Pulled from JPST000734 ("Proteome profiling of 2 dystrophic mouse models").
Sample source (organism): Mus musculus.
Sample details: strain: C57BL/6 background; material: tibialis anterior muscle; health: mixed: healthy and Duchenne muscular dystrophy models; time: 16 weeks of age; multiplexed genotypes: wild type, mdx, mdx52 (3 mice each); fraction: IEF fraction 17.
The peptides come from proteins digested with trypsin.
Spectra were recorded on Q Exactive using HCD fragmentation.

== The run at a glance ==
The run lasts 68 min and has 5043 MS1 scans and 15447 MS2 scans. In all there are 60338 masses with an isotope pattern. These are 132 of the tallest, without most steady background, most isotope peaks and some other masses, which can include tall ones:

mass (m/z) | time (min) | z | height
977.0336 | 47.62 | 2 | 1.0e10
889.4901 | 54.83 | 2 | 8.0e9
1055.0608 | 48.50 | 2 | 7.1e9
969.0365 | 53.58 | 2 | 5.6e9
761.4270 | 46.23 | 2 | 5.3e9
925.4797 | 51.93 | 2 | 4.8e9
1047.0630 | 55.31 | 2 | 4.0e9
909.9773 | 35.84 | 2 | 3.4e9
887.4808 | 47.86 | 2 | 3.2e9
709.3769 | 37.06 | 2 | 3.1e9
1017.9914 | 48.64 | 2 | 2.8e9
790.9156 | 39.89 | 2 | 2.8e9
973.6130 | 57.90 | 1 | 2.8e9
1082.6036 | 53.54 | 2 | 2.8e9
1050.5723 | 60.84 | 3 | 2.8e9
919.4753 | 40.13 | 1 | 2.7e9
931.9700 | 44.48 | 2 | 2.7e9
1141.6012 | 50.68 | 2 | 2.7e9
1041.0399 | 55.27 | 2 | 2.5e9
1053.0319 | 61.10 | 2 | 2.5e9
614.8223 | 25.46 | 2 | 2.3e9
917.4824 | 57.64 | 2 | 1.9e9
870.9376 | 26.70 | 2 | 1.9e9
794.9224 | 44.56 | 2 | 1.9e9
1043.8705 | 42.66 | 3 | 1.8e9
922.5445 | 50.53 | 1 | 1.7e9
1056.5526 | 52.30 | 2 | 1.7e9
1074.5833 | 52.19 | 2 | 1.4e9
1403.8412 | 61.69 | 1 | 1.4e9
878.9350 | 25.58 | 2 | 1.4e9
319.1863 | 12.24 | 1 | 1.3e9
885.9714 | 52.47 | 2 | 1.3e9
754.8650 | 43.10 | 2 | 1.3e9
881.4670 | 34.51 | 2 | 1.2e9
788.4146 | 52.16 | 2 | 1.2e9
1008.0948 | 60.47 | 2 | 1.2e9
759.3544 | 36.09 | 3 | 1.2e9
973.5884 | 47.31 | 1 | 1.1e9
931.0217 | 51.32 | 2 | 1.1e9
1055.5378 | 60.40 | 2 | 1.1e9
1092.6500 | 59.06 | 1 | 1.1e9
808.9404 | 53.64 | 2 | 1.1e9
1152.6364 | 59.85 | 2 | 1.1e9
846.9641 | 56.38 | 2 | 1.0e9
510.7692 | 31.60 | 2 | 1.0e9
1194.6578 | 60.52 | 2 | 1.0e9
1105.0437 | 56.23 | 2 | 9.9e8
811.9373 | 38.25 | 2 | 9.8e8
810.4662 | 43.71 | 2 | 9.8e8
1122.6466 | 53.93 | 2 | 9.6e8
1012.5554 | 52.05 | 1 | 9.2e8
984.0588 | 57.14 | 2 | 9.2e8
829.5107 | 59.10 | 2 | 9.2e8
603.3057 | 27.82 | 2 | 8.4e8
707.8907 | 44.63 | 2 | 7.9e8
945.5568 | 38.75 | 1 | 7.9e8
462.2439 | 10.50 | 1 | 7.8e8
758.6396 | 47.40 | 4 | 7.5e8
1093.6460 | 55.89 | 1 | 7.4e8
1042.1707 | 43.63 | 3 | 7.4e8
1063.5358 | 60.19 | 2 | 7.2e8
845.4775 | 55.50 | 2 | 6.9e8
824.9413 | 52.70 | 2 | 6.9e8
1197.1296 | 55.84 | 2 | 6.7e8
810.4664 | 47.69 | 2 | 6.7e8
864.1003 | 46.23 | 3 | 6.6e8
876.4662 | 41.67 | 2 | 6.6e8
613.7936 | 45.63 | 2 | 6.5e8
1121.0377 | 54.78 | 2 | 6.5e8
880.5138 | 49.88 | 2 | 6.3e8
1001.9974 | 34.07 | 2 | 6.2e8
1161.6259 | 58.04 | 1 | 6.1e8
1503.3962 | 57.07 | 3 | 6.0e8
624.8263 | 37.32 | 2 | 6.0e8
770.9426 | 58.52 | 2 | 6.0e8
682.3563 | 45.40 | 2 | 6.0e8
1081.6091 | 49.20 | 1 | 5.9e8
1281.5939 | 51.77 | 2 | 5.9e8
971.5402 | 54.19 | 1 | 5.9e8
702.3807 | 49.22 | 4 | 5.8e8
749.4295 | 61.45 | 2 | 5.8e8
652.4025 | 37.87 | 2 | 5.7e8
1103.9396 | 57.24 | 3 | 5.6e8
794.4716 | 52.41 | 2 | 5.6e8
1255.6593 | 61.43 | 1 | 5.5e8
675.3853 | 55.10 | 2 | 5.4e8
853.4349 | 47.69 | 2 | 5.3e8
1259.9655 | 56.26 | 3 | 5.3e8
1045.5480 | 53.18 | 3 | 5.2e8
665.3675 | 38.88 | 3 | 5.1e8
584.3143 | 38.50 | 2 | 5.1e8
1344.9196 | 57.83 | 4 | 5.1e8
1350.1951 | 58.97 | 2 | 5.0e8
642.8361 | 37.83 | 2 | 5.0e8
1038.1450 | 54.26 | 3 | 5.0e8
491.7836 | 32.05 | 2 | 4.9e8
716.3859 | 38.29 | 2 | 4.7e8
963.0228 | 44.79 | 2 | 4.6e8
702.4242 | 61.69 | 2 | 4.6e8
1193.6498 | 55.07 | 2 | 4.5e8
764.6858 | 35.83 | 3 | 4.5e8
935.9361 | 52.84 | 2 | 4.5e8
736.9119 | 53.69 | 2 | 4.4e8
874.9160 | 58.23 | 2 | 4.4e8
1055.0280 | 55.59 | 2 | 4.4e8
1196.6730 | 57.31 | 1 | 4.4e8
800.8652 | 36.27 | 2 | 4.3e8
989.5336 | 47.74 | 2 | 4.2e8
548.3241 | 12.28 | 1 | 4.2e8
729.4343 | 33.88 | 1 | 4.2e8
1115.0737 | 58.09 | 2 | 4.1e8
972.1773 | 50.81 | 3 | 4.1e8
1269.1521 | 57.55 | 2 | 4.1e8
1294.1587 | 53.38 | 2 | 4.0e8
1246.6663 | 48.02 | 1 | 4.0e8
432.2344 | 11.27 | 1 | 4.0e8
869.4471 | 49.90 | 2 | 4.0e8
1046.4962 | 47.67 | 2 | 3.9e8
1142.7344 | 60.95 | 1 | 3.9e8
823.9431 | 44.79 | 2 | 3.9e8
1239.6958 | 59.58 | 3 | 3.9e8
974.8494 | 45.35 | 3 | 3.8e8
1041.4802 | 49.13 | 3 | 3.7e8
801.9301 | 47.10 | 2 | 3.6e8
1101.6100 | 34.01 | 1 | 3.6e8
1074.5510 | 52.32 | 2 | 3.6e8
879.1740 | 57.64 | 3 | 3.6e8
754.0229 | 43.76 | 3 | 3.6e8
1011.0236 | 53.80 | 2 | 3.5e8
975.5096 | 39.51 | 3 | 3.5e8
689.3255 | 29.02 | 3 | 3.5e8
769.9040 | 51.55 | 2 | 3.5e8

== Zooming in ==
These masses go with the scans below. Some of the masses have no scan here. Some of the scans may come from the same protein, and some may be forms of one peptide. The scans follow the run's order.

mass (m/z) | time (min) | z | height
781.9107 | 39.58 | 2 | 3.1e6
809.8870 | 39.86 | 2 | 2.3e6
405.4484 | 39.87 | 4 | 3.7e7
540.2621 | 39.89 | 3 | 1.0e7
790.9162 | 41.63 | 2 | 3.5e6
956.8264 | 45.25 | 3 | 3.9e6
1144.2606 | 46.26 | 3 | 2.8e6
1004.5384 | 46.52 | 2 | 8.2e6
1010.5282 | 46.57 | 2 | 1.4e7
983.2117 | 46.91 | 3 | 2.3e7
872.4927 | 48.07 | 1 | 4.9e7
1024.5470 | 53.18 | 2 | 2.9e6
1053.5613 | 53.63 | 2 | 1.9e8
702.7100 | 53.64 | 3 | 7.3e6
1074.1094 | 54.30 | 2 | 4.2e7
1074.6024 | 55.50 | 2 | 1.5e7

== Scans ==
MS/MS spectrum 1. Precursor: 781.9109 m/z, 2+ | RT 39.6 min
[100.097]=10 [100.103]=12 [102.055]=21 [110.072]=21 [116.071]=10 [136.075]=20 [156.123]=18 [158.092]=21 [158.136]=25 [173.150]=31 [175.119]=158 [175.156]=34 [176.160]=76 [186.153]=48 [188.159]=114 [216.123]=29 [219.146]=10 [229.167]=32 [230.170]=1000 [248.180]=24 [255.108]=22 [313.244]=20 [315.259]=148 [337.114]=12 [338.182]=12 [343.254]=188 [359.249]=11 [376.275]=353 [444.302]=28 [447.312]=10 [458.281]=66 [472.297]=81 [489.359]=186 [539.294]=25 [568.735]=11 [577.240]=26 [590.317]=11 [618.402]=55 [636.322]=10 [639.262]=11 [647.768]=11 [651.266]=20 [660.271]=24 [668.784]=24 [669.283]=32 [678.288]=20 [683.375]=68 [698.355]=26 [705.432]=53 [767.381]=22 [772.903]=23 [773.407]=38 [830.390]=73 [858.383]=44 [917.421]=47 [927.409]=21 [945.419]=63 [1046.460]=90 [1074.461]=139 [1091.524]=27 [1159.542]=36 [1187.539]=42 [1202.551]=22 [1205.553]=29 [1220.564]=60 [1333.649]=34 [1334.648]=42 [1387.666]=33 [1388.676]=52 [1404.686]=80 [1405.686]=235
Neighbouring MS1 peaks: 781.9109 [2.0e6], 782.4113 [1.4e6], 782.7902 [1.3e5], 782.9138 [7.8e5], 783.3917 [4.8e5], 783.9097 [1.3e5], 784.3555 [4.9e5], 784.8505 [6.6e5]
Fragment matches: immonium E = 102.055, cleaved tag = 230.170, a1 = 315.259, b1 = 343.254, y1-NH3 = 359.249, y1 = 376.275, a2 = 444.302, b2 = 472.297, y2 = 489.359, y3 = 618.402, b4 = 698.355, y4 = 705.432, prec-H2O++ = 772.903, prec-H2O++ isotope = 773.407, a5 = 830.390, b5 = 858.383, a6 = 917.421, b6-H2O = 927.409, b6 = 945.419, a7 = 1046.460, b7 = 1074.461, y7 = 1091.524, a8 = 1159.542, b8 = 1187.539, y8-H2O = 1202.551, y8 = 1220.564
Proposed sequence: (+229.16)-LED(-18.01)EC(+57.02)SELK(+229.16) 0.80; or (+229.16)-LEDE(-18.01)C(+57.02)SELK(+229.16) 0.10
These differ only in where the modification sits.
From: Myosin-4 (Myh4, Q5SX39) (or a close relative)

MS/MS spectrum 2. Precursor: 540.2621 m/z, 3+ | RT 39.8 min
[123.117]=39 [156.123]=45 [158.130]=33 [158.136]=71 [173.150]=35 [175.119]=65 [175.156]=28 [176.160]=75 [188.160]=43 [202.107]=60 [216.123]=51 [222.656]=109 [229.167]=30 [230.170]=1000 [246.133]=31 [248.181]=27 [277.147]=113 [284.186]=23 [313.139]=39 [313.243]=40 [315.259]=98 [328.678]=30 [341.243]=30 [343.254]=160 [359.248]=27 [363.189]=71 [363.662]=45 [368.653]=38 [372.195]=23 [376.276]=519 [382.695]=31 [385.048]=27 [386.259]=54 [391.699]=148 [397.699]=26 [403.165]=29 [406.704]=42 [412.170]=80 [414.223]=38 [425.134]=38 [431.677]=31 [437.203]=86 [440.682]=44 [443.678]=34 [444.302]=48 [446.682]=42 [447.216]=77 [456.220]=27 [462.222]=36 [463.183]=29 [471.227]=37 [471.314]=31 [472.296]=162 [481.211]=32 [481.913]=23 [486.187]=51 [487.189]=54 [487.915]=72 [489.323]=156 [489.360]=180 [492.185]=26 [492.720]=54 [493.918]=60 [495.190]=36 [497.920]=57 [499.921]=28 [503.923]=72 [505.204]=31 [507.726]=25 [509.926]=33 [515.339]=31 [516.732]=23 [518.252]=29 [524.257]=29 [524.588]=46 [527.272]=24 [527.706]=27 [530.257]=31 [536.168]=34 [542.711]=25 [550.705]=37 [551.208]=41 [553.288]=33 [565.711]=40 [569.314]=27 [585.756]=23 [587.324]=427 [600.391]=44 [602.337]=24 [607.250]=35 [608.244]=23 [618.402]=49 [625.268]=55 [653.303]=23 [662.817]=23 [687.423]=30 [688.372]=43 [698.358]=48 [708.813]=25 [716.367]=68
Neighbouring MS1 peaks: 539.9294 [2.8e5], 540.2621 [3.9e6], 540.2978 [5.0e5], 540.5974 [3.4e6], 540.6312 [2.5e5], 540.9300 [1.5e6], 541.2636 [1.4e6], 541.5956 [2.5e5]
Fragment matches: cleaved tag = 230.170, a1 = 315.259, y3++ = 328.678, b1 = 343.254, y1-NH3 = 359.248, y4-H2O++ = 363.189, y4++ = 372.195, y1 = 376.276, a2 = 444.302, b2 = 472.296, y2 = 489.360, y6-H2O++ = 507.726, y6++ = 516.732, b3-H2O = 569.314, b3 = 587.324, a4 = 688.372, b4-H2O = 698.358, b4 = 716.367
Proposed sequence: (+229.16)-LEDEC(+57.02)SELK(+229.16) and a calcium ion in place of two protons (+37.947 Da), position not fixed by the fragments 0.90
From: Myosin-4 (Myh4, Q5SX39) (or a close relative)

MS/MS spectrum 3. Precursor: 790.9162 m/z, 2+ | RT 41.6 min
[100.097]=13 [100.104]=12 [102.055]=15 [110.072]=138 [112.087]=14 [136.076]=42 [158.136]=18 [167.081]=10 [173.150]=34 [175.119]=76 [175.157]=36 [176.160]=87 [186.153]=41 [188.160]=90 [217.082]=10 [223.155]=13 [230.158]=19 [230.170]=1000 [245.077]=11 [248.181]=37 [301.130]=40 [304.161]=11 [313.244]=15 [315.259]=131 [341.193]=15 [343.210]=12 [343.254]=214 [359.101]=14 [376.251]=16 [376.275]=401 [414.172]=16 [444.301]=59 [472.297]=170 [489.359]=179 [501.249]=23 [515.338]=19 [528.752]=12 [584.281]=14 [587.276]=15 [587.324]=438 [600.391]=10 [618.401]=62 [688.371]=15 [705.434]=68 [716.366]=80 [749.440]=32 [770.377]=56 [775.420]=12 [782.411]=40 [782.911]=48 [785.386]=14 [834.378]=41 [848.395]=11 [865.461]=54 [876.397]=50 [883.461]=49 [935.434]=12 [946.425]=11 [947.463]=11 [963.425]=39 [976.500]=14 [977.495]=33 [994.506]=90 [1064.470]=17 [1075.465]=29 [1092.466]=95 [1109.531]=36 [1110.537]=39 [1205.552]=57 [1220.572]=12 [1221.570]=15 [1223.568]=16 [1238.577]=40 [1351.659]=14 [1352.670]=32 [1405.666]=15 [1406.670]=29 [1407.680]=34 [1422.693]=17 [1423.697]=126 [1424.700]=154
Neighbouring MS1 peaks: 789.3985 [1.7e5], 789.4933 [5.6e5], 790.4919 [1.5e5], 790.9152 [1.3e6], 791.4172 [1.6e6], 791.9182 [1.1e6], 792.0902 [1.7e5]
Compared with scan 2, this peptide measures about 37.95 Da lighter. Recurring here: that scan's b1, b2, b3, b4, y1 and y2.
Fragment matches: immonium E = 102.055, int(SE) = 217.082, cleaved tag = 230.170, int(ED) = 245.077, a1 = 315.259, b1 = 343.254, y1 = 376.275, a2 = 444.301, b2 = 472.297, y2 = 489.359, b3 = 587.324, y3-H2O = 600.391, y3 = 618.401, a4 = 688.371, y4 = 705.434, b4 = 716.366, y5 = 865.461, b5 = 876.397, a6 = 935.434, b6 = 963.425, y6-H2O = 976.500, y6 = 994.506, a7 = 1064.470, b7 = 1092.466, y7 = 1109.531, y7 isotope = 1110.537, b8 = 1205.552, y8-H2O = 1220.572, y8-H2O isotope = 1221.570, y8 = 1238.577
Proposed sequence: (+229.16)-LEDEC(+57.02)SELK(+229.16) 0.99
From: Myosin-4 (Myh4, Q5SX39) (or a close relative)

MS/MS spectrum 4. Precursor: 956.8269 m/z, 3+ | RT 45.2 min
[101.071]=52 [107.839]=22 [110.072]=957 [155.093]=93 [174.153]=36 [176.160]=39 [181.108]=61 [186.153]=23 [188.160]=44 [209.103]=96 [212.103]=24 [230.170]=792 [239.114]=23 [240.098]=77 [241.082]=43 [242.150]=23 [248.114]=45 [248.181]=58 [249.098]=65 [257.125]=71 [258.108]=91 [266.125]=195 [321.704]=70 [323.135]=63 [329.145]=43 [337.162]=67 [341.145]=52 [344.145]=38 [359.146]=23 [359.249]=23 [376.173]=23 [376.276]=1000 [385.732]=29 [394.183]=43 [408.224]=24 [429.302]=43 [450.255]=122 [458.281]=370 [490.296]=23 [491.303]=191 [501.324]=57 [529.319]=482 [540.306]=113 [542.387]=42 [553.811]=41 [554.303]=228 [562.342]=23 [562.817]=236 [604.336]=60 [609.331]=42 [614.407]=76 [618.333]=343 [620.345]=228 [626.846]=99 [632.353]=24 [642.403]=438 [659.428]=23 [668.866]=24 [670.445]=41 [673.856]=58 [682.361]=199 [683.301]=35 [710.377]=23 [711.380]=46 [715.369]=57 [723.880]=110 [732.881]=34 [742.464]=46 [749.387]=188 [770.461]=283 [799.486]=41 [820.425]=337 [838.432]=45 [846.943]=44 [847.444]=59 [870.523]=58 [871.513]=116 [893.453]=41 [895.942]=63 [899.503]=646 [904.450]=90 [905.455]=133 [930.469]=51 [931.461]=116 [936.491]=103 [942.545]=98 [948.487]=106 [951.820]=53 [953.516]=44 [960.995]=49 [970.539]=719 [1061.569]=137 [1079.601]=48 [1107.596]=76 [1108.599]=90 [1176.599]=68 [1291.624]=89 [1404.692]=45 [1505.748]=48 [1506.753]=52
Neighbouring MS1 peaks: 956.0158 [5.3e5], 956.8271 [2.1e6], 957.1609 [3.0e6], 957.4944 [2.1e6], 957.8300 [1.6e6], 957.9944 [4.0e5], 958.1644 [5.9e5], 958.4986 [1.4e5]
Fragment matches: immonium Q = 101.071, immonium H = 110.072, int(AH-CO) = 181.108, int(AH) = 209.103, cleaved tag = 230.170, int(QE-H2O) = 240.098, int(LQ) = 242.150, int(QQ) = 257.125, int(QE) = 258.108, int(HQ) = 266.125, b3++ = 321.704, int(QEA) = 329.145, int(AHQ) = 337.162, int(LDD) = 344.145, y1-NH3 = 359.249, y1 = 376.276, b4++ = 385.732, int(HQQ) = 394.183, b5++ = 450.255, b1 = 458.281, y2 = 491.303, a2 = 501.324, b2 = 529.319, b7++ = 554.303, b8-H2O++ = 609.331, a3 = 614.407, b8++ = 618.333, y3 = 620.345, b3 = 642.403, b9++ = 682.361, b10-H2O++ = 723.880, b10++ = 732.881, a4 = 742.464, y4 = 749.387, b4 = 770.461, y5 = 820.425, b12-NH3++ = 838.432, b12++ = 846.943, b12++ isotope = 847.444, a5 = 871.513, b13-NH3++ = 895.942, b5 = 899.503, b13++ = 904.450, y6-H2O = 930.469, y6-NH3 = 931.461, a6 = 942.545, y6 = 948.487, b6-NH3 = 953.516, b14++ = 960.995, b6 = 970.539, y7 = 1061.569, a7 = 1079.601, b7 = 1107.596, b7 isotope = 1108.599, y8 = 1176.599, y9 = 1291.624, y10 = 1404.692, y11 = 1505.748, y11 isotope = 1506.753
Proposed sequence: (+229.16)-K(+100.02)ALQEAHQQTLDDLQAEEDK(+229.16) 0.90
From: Myosin-4 (Myh4, Q5SX39) (or a close relative)

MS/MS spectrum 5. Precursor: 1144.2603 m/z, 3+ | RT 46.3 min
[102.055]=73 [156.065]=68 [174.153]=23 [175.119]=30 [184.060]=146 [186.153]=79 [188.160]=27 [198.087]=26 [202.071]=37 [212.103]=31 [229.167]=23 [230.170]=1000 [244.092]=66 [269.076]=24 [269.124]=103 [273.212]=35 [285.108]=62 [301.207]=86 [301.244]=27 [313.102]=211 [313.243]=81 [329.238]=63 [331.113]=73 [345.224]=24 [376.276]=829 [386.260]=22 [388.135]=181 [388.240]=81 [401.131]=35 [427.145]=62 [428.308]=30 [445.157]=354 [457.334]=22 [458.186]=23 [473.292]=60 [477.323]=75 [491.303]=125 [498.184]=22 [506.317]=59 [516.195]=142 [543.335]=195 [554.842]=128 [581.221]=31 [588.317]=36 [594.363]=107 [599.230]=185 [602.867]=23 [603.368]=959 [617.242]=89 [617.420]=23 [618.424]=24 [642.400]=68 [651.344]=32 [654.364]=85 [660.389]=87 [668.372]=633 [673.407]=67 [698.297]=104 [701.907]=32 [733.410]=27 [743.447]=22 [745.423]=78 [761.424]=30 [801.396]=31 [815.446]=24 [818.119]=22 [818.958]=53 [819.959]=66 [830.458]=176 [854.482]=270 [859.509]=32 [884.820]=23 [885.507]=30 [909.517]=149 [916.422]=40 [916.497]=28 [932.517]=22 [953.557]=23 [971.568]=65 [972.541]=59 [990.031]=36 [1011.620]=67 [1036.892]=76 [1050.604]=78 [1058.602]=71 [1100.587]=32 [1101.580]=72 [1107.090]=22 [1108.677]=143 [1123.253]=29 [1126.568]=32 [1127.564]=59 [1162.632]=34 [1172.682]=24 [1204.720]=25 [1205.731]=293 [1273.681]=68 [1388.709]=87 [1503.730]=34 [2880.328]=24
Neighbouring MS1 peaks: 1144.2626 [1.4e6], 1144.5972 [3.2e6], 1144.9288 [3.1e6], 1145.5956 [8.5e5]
Fragment matches: immonium E = 102.055, cleaved tag = 230.170, int(EGG) = 244.092, y1 = 376.276, int(DDQV) = 458.186, y2-H2O = 473.292, y2 = 491.303, y4++ = 506.317, y5++ = 554.842, y6-H2O++ = 594.363, y6++ = 603.368, y3 = 654.364, y7++ = 660.389, int(PK(+229.16)YD) = 733.410, int(PPK(+229.16)YD) = 830.458, y4 = 1011.620, y5 = 1108.677, y6 = 1205.731, b10 = 1273.681, b11 = 1388.709, b12 = 1503.730
Proposed sequence: (+229.16)-TEGGATVTVK(+100.02)DDQVFSM(+15.99)NPPK(+229.16)YDK(+229.16) 0.35
From: Myosin-4 (Myh4, Q5SX39), if the peptide is right

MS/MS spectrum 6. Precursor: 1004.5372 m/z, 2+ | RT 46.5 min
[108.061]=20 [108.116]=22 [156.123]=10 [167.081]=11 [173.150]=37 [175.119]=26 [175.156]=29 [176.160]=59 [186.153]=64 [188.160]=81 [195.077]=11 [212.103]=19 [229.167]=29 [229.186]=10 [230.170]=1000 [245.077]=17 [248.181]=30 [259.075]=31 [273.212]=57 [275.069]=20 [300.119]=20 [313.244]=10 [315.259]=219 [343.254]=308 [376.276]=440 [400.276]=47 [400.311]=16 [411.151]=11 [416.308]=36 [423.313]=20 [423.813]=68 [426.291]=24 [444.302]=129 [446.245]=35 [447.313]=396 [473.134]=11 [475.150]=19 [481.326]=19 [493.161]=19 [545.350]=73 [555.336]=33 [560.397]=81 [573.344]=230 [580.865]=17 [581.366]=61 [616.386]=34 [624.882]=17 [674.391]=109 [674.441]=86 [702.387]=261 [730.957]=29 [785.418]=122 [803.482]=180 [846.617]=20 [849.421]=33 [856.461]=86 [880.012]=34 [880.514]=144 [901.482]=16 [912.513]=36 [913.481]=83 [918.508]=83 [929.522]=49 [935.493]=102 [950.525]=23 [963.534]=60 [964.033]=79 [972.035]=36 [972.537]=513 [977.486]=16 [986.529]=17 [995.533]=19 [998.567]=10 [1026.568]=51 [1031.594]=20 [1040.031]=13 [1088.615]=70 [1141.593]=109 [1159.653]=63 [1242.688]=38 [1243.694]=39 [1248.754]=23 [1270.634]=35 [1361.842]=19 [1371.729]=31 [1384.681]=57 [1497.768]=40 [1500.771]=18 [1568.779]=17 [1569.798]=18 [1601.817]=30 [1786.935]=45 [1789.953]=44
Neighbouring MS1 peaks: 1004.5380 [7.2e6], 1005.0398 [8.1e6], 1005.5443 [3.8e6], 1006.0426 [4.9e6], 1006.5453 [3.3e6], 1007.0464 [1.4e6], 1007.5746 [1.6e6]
Fragment matches: cleaved tag = 230.170, int(DE) = 245.077, a1 = 315.259, b1 = 343.254, y1 = 376.276, a2 = 416.308, b2-H2O = 426.291, b2 = 444.302, y2 = 447.313, a3 = 545.350, b3-H2O = 555.336, y3 = 560.397, b3 = 573.344, a4 = 674.391, y4 = 674.441, b4 = 702.387, b5-CH4SO = 785.418, y5 = 803.482, b5 = 849.421, b6-CH4SO = 856.461, y6-NH3 = 901.482, b7-CH4SO = 913.481, y6 = 918.508, prec-CH4SO++ = 972.537, b7 = 977.486, prec-H2O++ = 995.533, b8-CH4SO = 1026.568, y7 = 1031.594, y8 = 1088.615, b9-CH4SO = 1141.593, y9 = 1159.653, y10-CH4SO = 1242.688, y10-CH4SO isotope = 1243.694, b10-CH4SO = 1270.634, y11-CH4SO = 1371.729, b11-CH4SO = 1384.681, b12-CH4SO = 1497.768, y12-CH4SO = 1500.771, y13-CH4SO = 1601.817
Proposed sequence: (+229.16)-LTEEM(+15.99)AGLDENIAK(+229.16) 0.99
From: Myosin-4 (Myh4, Q5SX39) (or a close relative)

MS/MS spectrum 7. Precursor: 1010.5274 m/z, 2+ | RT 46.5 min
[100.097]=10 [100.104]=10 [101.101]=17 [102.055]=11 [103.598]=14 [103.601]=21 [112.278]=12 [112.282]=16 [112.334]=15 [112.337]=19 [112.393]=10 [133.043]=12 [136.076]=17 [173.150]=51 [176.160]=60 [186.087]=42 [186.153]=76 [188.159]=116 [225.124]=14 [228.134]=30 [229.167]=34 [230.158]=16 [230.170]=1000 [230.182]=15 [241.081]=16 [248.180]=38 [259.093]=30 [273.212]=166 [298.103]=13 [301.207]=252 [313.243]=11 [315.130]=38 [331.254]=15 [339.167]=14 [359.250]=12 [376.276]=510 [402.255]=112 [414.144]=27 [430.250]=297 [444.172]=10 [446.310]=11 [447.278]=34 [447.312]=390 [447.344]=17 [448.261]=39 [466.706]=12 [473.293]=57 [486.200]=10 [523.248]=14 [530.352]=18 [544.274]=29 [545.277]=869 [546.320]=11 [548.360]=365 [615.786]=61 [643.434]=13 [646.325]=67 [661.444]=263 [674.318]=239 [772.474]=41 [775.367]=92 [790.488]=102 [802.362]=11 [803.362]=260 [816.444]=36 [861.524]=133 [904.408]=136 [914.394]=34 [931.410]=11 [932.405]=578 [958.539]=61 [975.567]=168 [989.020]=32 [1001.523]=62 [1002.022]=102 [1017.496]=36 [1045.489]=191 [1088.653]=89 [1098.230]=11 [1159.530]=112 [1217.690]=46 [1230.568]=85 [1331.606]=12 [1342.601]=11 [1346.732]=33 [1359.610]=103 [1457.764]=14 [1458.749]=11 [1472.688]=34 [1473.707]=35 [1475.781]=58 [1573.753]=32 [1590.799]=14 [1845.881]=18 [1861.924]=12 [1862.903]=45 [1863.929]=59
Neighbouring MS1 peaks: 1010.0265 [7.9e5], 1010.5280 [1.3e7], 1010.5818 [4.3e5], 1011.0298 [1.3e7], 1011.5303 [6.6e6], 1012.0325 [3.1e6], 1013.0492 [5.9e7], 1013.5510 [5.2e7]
Fragment matches: immonium E = 102.055, int(NA) = 186.087, int(IN) = 228.134, cleaved tag = 230.170, int(EE-H2O) = 241.081, int(EE) = 259.093, a1 = 273.212, b1 = 301.207, int(NAE) = 315.130, y1-NH3 = 359.250, y1 = 376.276, a2 = 402.255, b2 = 430.250, y2 = 447.312, y3-H2O = 530.352, b3 = 545.277, y3 = 548.360, y4-H2O = 643.434, a4 = 646.325, y4 = 661.444, b4 = 674.318, y5-H2O = 772.474, a5 = 775.367, y5 = 790.488, b5 = 803.362, y6 = 861.524, a6 = 904.408, b6-H2O = 914.394, b6 = 932.405, y7-NH3 = 958.539, y7 = 975.567, prec-H2O++ = 1001.523, prec-NH3++ = 1002.022, a7 = 1017.496, b7 = 1045.489, y8 = 1088.653, b8 = 1159.530, y9 = 1217.690, b9 = 1230.568, y10 = 1346.732, b10 = 1359.610, y11-H2O = 1457.764, y11-NH3 = 1458.749, b11 = 1472.688, y11 = 1475.781, b12 = 1573.753, y12 = 1590.799
Proposed sequence: (+229.16)-AEDEEEINAELTAK(+229.16) 0.99
From: Myosin-4 (Myh4, Q5SX39) (or a close relative)

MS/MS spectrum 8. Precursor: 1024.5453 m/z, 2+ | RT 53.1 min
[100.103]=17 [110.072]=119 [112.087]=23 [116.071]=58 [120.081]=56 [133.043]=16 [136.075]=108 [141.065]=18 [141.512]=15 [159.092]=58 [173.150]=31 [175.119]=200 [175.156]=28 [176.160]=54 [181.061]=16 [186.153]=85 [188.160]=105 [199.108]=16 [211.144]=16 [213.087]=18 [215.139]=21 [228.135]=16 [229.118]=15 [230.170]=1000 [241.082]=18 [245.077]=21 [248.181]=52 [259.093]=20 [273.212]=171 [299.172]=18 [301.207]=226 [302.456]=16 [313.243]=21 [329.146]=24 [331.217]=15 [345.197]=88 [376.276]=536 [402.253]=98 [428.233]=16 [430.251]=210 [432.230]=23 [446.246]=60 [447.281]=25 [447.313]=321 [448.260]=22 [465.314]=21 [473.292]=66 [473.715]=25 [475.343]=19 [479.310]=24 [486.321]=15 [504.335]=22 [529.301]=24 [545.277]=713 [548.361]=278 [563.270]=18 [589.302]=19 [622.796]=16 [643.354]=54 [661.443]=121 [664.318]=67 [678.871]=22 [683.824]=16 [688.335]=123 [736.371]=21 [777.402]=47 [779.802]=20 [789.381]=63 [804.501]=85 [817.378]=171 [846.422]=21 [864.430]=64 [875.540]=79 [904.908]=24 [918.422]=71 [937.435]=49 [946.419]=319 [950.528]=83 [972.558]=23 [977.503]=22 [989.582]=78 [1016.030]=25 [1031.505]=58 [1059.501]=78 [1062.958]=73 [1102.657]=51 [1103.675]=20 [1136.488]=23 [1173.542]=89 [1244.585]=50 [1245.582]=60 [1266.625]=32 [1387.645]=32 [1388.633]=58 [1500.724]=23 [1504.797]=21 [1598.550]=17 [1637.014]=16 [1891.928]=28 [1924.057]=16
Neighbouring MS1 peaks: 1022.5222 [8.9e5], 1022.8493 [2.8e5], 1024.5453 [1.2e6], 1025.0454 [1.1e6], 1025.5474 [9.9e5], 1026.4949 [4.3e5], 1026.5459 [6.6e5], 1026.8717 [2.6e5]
Relative to scan 7, this peptide measures about 28.04 Da heavier. Recurring here: scan 7's b1, b2, b3, y1, y2, y3 and y4. Shifted by that mass: that scan's b10 to 1387.645, b11 to 1500.724.
Fragment matches: int(LT) = 215.139, int(IN) = 228.135, cleaved tag = 230.170, int(DE(+14.02)-H2O) = 241.082, int(ED) = 245.077, int(DE(+14.02)) = 259.093, a1 = 273.212, int(INA) = 299.172, b1 = 301.207, int(NAE(+14.02)) = 329.146, y1 = 376.276, a2 = 402.253, b2 = 430.251, y2 = 447.313, b3 = 545.277, y3 = 548.361, y4 = 661.443, b4 = 688.335, a5 = 789.381, y5 = 804.501, b5 = 817.378, y6 = 875.540, a6 = 918.422, b6 = 946.419, y7-NH3 = 972.558, y7 = 989.582, prec-NH3++ = 1016.030, a7 = 1031.505, b7 = 1059.501, y8 = 1102.657, b8 = 1173.542, b9 = 1244.585, b9 isotope = 1245.582, b10 = 1387.645, b11 = 1500.724
Proposed sequence: (+229.16)-AEDE(+14.02)EEINAE(+14.02)LTAK(+229.16) 0.90
From: Myosin-4 (Myh4, Q5SX39) (or a close relative)

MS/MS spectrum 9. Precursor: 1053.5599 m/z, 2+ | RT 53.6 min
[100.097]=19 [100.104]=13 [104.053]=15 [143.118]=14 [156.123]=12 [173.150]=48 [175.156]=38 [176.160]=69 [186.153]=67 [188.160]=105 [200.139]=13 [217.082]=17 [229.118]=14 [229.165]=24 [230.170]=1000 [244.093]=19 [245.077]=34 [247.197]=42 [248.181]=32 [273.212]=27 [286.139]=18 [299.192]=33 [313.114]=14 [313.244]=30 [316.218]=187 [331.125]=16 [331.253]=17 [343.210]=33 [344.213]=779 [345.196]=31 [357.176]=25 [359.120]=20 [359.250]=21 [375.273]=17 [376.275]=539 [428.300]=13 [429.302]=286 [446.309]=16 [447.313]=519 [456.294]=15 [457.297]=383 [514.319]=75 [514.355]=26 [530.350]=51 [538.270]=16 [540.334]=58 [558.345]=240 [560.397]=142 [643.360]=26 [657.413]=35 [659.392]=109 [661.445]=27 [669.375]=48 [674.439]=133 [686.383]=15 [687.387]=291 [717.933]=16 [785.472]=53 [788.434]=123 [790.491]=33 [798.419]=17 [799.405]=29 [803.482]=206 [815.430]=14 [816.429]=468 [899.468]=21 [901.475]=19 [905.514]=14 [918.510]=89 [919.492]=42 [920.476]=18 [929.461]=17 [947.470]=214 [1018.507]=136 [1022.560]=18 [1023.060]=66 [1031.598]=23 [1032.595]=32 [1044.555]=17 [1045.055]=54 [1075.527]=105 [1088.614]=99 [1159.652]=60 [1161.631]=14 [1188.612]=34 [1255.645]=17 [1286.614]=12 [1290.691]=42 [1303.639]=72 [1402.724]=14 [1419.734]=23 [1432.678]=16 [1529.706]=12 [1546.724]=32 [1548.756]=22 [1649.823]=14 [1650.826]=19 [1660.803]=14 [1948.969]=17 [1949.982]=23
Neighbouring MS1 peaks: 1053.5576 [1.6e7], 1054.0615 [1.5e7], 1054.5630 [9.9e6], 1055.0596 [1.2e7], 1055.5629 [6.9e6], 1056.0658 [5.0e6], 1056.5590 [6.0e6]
Against scan 6, this peptide measures about 98.05 Da heavier. The peaks in common include scan 6's y2, y3, y4, y5, y6, y7, y8 and y9. Moved by the same mass: scan 6's b5 to 947.470 (b6 here), b7 to 1075.527 (b8 here).
Fragment matches: immonium M = 104.053, int(DE-CO) = 217.082, int(LD) = 229.118, cleaved tag = 230.170, int(EN) = 244.093, int(DE) = 245.077, int(GLD) = 286.139, a1 = 316.218, b1 = 344.213, int(ENI) = 357.176, int(DEN) = 359.120, y1-NH3 = 359.250, y1 = 376.275, a2 = 429.302, y2 = 447.313, b2 = 457.297, a3 = 530.350, b3-H2O = 540.334, b3 = 558.345, y3 = 560.397, y4-NH3 = 657.413, a4 = 659.392, b4-H2O = 669.375, y4 = 674.439, b4 = 687.387, y5-H2O = 785.472, a5 = 788.434, b5-H2O = 798.419, b5-NH3 = 799.405, y5 = 803.482, b5 = 816.429, y6-NH3 = 901.475, y6 = 918.510, b6-H2O = 929.461, b6 = 947.470, b7 = 1018.507, y7 = 1031.598, prec-H2O++ = 1044.555, prec-NH3++ = 1045.055, b8 = 1075.527, y8 = 1088.614, y9 = 1159.652, b9 = 1188.612, b10-NH3 = 1286.614, y10 = 1290.691, b10 = 1303.639, y11 = 1419.734, b11 = 1432.678, b12-NH3 = 1529.706, b12 = 1546.724, y13 = 1649.823, y13 isotope = 1650.826
Proposed sequence: (+229.16)-NLTEEMAGLDENIAK(+229.16) 0.99
From: Myosin-4 (Myh4, Q5SX39) (or a close relative)

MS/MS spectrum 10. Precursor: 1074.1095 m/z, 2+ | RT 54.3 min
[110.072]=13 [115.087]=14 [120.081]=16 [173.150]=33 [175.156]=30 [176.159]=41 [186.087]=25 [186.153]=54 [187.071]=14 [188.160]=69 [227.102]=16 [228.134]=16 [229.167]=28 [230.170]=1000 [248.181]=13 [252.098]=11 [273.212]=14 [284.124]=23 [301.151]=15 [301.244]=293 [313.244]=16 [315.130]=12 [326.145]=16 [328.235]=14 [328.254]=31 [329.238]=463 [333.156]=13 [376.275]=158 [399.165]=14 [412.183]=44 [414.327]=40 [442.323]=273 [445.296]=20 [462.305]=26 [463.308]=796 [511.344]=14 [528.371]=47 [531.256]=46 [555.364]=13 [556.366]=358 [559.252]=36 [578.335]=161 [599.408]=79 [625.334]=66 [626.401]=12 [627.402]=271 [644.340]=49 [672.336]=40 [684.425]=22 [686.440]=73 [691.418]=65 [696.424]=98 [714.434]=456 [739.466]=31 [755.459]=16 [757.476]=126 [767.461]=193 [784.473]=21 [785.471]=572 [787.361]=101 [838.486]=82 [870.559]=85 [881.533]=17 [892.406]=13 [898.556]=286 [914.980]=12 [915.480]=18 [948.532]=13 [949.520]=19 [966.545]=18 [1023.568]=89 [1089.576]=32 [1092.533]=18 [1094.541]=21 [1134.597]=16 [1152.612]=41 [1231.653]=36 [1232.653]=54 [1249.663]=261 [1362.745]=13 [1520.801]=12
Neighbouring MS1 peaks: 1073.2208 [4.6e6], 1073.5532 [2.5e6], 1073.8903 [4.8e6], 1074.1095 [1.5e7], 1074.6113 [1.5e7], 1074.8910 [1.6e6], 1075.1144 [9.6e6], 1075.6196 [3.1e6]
Fragment matches: immonium F = 120.081, int(NA) = 186.087, int(EG) = 187.071, int(PE) = 227.102, int(LN) = 228.134, cleaved tag = 230.170, int(PEG) = 284.124, a1 = 301.244, int(EGQ) = 315.130, b1 = 329.238, int(GQF) = 333.156, y1 = 376.275, int(PEGQ) = 412.183, a2 = 414.327, b2 = 442.323, y2-H2O = 445.296, y2 = 463.308, a3 = 528.371, b3 = 556.366, int(PEGQF) = 559.252, y3 = 578.335, a4 = 599.408, y9++ = 625.334, b4 = 627.402, int(PEGQFI) = 672.336, a5 = 686.440, y4 = 691.418, b5-H2O = 696.424, b5 = 714.434, a6 = 757.476, b6-H2O = 767.461, b6 = 785.471, y5 = 838.486, a7 = 870.559, b7-NH3 = 881.533, b7 = 898.556, y6-H2O = 948.532, y6-NH3 = 949.520, y6 = 966.545, y7 = 1023.568, y8-H2O = 1134.597, y8 = 1152.612, y9-H2O = 1231.653, y9-H2O isotope = 1232.653, y9 = 1249.663, y10 = 1362.745
Proposed sequence: (+229.16)-VLNASAIPEGQFIDSK(+229.16) 0.99
From: Myosin-4 (Myh4, Q5SX39) (or a close relative)

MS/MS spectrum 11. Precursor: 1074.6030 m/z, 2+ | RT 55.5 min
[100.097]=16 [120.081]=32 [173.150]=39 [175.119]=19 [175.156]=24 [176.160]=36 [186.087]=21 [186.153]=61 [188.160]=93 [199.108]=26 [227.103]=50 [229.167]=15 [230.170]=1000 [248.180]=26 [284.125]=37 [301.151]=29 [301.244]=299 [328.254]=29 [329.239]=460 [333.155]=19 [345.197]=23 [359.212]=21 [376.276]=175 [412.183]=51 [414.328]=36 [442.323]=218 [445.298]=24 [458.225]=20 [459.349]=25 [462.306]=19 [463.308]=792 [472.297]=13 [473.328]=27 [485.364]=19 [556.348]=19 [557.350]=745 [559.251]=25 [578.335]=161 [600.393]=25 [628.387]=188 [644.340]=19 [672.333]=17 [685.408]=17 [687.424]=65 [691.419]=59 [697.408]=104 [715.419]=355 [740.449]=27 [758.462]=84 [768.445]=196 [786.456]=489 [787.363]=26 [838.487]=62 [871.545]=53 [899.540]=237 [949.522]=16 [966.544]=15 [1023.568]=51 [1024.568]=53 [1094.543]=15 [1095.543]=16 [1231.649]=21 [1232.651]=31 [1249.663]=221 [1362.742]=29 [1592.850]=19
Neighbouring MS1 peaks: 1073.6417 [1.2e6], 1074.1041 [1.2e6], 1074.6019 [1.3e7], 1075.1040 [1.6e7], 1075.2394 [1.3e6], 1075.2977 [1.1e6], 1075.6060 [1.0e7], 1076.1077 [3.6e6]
Relative to scan 10, the neutral mass is about 0.99 Da heavier. The peaks in common include that scan's y2, y3, y4, y5, y6, y7, y9 and y10. Shifted by that mass: scan 10's b3 to 557.350, b4 to 628.387, b5 to 715.419, b6 to 786.456, b7 to 899.540.
Fragment matches: immonium F = 120.081, int(GQ) = 186.087, int(PE-CO) = 199.108, int(PE) = 227.103, cleaved tag = 230.170, int(PEG) = 284.125, a1 = 301.244, b1 = 329.239, int(GQF) = 333.155, y1 = 376.276, int(PEGQ) = 412.183, a2 = 414.328, b2 = 442.323, y2-H2O = 445.298, y2 = 463.308, b3 = 557.350, int(PEGQF) = 559.251, y3 = 578.335, a4 = 600.393, b4 = 628.387, int(PEGQFI) = 672.333, a5 = 687.424, y4 = 691.419, b5-H2O = 697.408, b5 = 715.419, a6 = 758.462, b6-H2O = 768.445, b6 = 786.456, y5 = 838.487, a7 = 871.545, b7 = 899.540, y6-NH3 = 949.522, y6 = 966.544, y7 = 1023.568, y7 isotope = 1024.568, y9-H2O = 1231.649, y9-H2O isotope = 1232.651, y9 = 1249.663, y10 = 1362.742
Proposed sequence: (+229.16)-VLN(+0.98)ASAIPEGQFIDSK(+229.16) 0.99
From: Myosin-4 (Myh4, Q5SX39) (or a close relative)

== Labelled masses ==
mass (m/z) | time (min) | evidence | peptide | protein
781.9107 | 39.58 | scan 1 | (+229.16)-LED(-18.01)EC(+57.02)SELK(+229.16) (site uncertain) | Myh4 (or a close relative)
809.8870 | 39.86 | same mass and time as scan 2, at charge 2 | (+229.16)-LEDEC(+57.02)SELK(+229.16), carrying a calcium ion in place of two protons (+37.947 Da) at an undetermined site | Myh4 (or a close relative)
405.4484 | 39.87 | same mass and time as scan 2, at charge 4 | (+229.16)-LEDEC(+57.02)SELK(+229.16) and a calcium ion in place of two protons (+37.947 Da), position not fixed by the fragments | Myh4 (or a close relative)
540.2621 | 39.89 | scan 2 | (+229.16)-LEDEC(+57.02)SELK(+229.16), carrying a calcium ion in place of two protons (+37.947 Da) at an undetermined site | Myh4 (or a close relative)
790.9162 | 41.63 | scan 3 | (+229.16)-LEDEC(+57.02)SELK(+229.16) | Myh4 (or a close relative)
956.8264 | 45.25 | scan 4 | (+229.16)-K(+100.02)ALQEAHQQTLDDLQAEEDK(+229.16) | Myh4 (or a close relative)
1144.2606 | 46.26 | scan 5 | (+229.16)-TEGGATVTVK(+100.02)DDQVFSM(+15.99)NPPK(+229.16)YDK(+229.16) (only a guess) | Myh4, if the peptide is right
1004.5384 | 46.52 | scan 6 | (+229.16)-LTEEM(+15.99)AGLDENIAK(+229.16) | Myh4 (or a close relative)
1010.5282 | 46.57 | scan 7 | (+229.16)-AEDEEEINAELTAK(+229.16) | Myh4 (or a close relative)
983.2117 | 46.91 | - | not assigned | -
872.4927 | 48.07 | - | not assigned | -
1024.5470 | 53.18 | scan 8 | (+229.16)-AEDE(+14.02)EEINAE(+14.02)LTAK(+229.16) | Myh4 (or a close relative)
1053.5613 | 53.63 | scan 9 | (+229.16)-NLTEEMAGLDENIAK(+229.16) | Myh4 (or a close relative)
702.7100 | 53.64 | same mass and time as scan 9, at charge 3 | (+229.16)-NLTEEMAGLDENIAK(+229.16) | Myh4 (or a close relative)
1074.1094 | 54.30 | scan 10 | (+229.16)-VLNASAIPEGQFIDSK(+229.16) | Myh4 (or a close relative)
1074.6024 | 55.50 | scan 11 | (+229.16)-VLN(+0.98)ASAIPEGQFIDSK(+229.16) | Myh4 (or a close relative)

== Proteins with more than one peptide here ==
- Scans 1, 2, 3, 4, 6, 7, 8, 9, 10 and 11: 6 peptides of Myosin-4 (Myh4, Q5SX39). These scans cover residues 728-743, 930-943, 947-955, 981-995 and 1001-1020 of its 1939 residues. Each could also come from a close relative. Scan 5 may belong here too.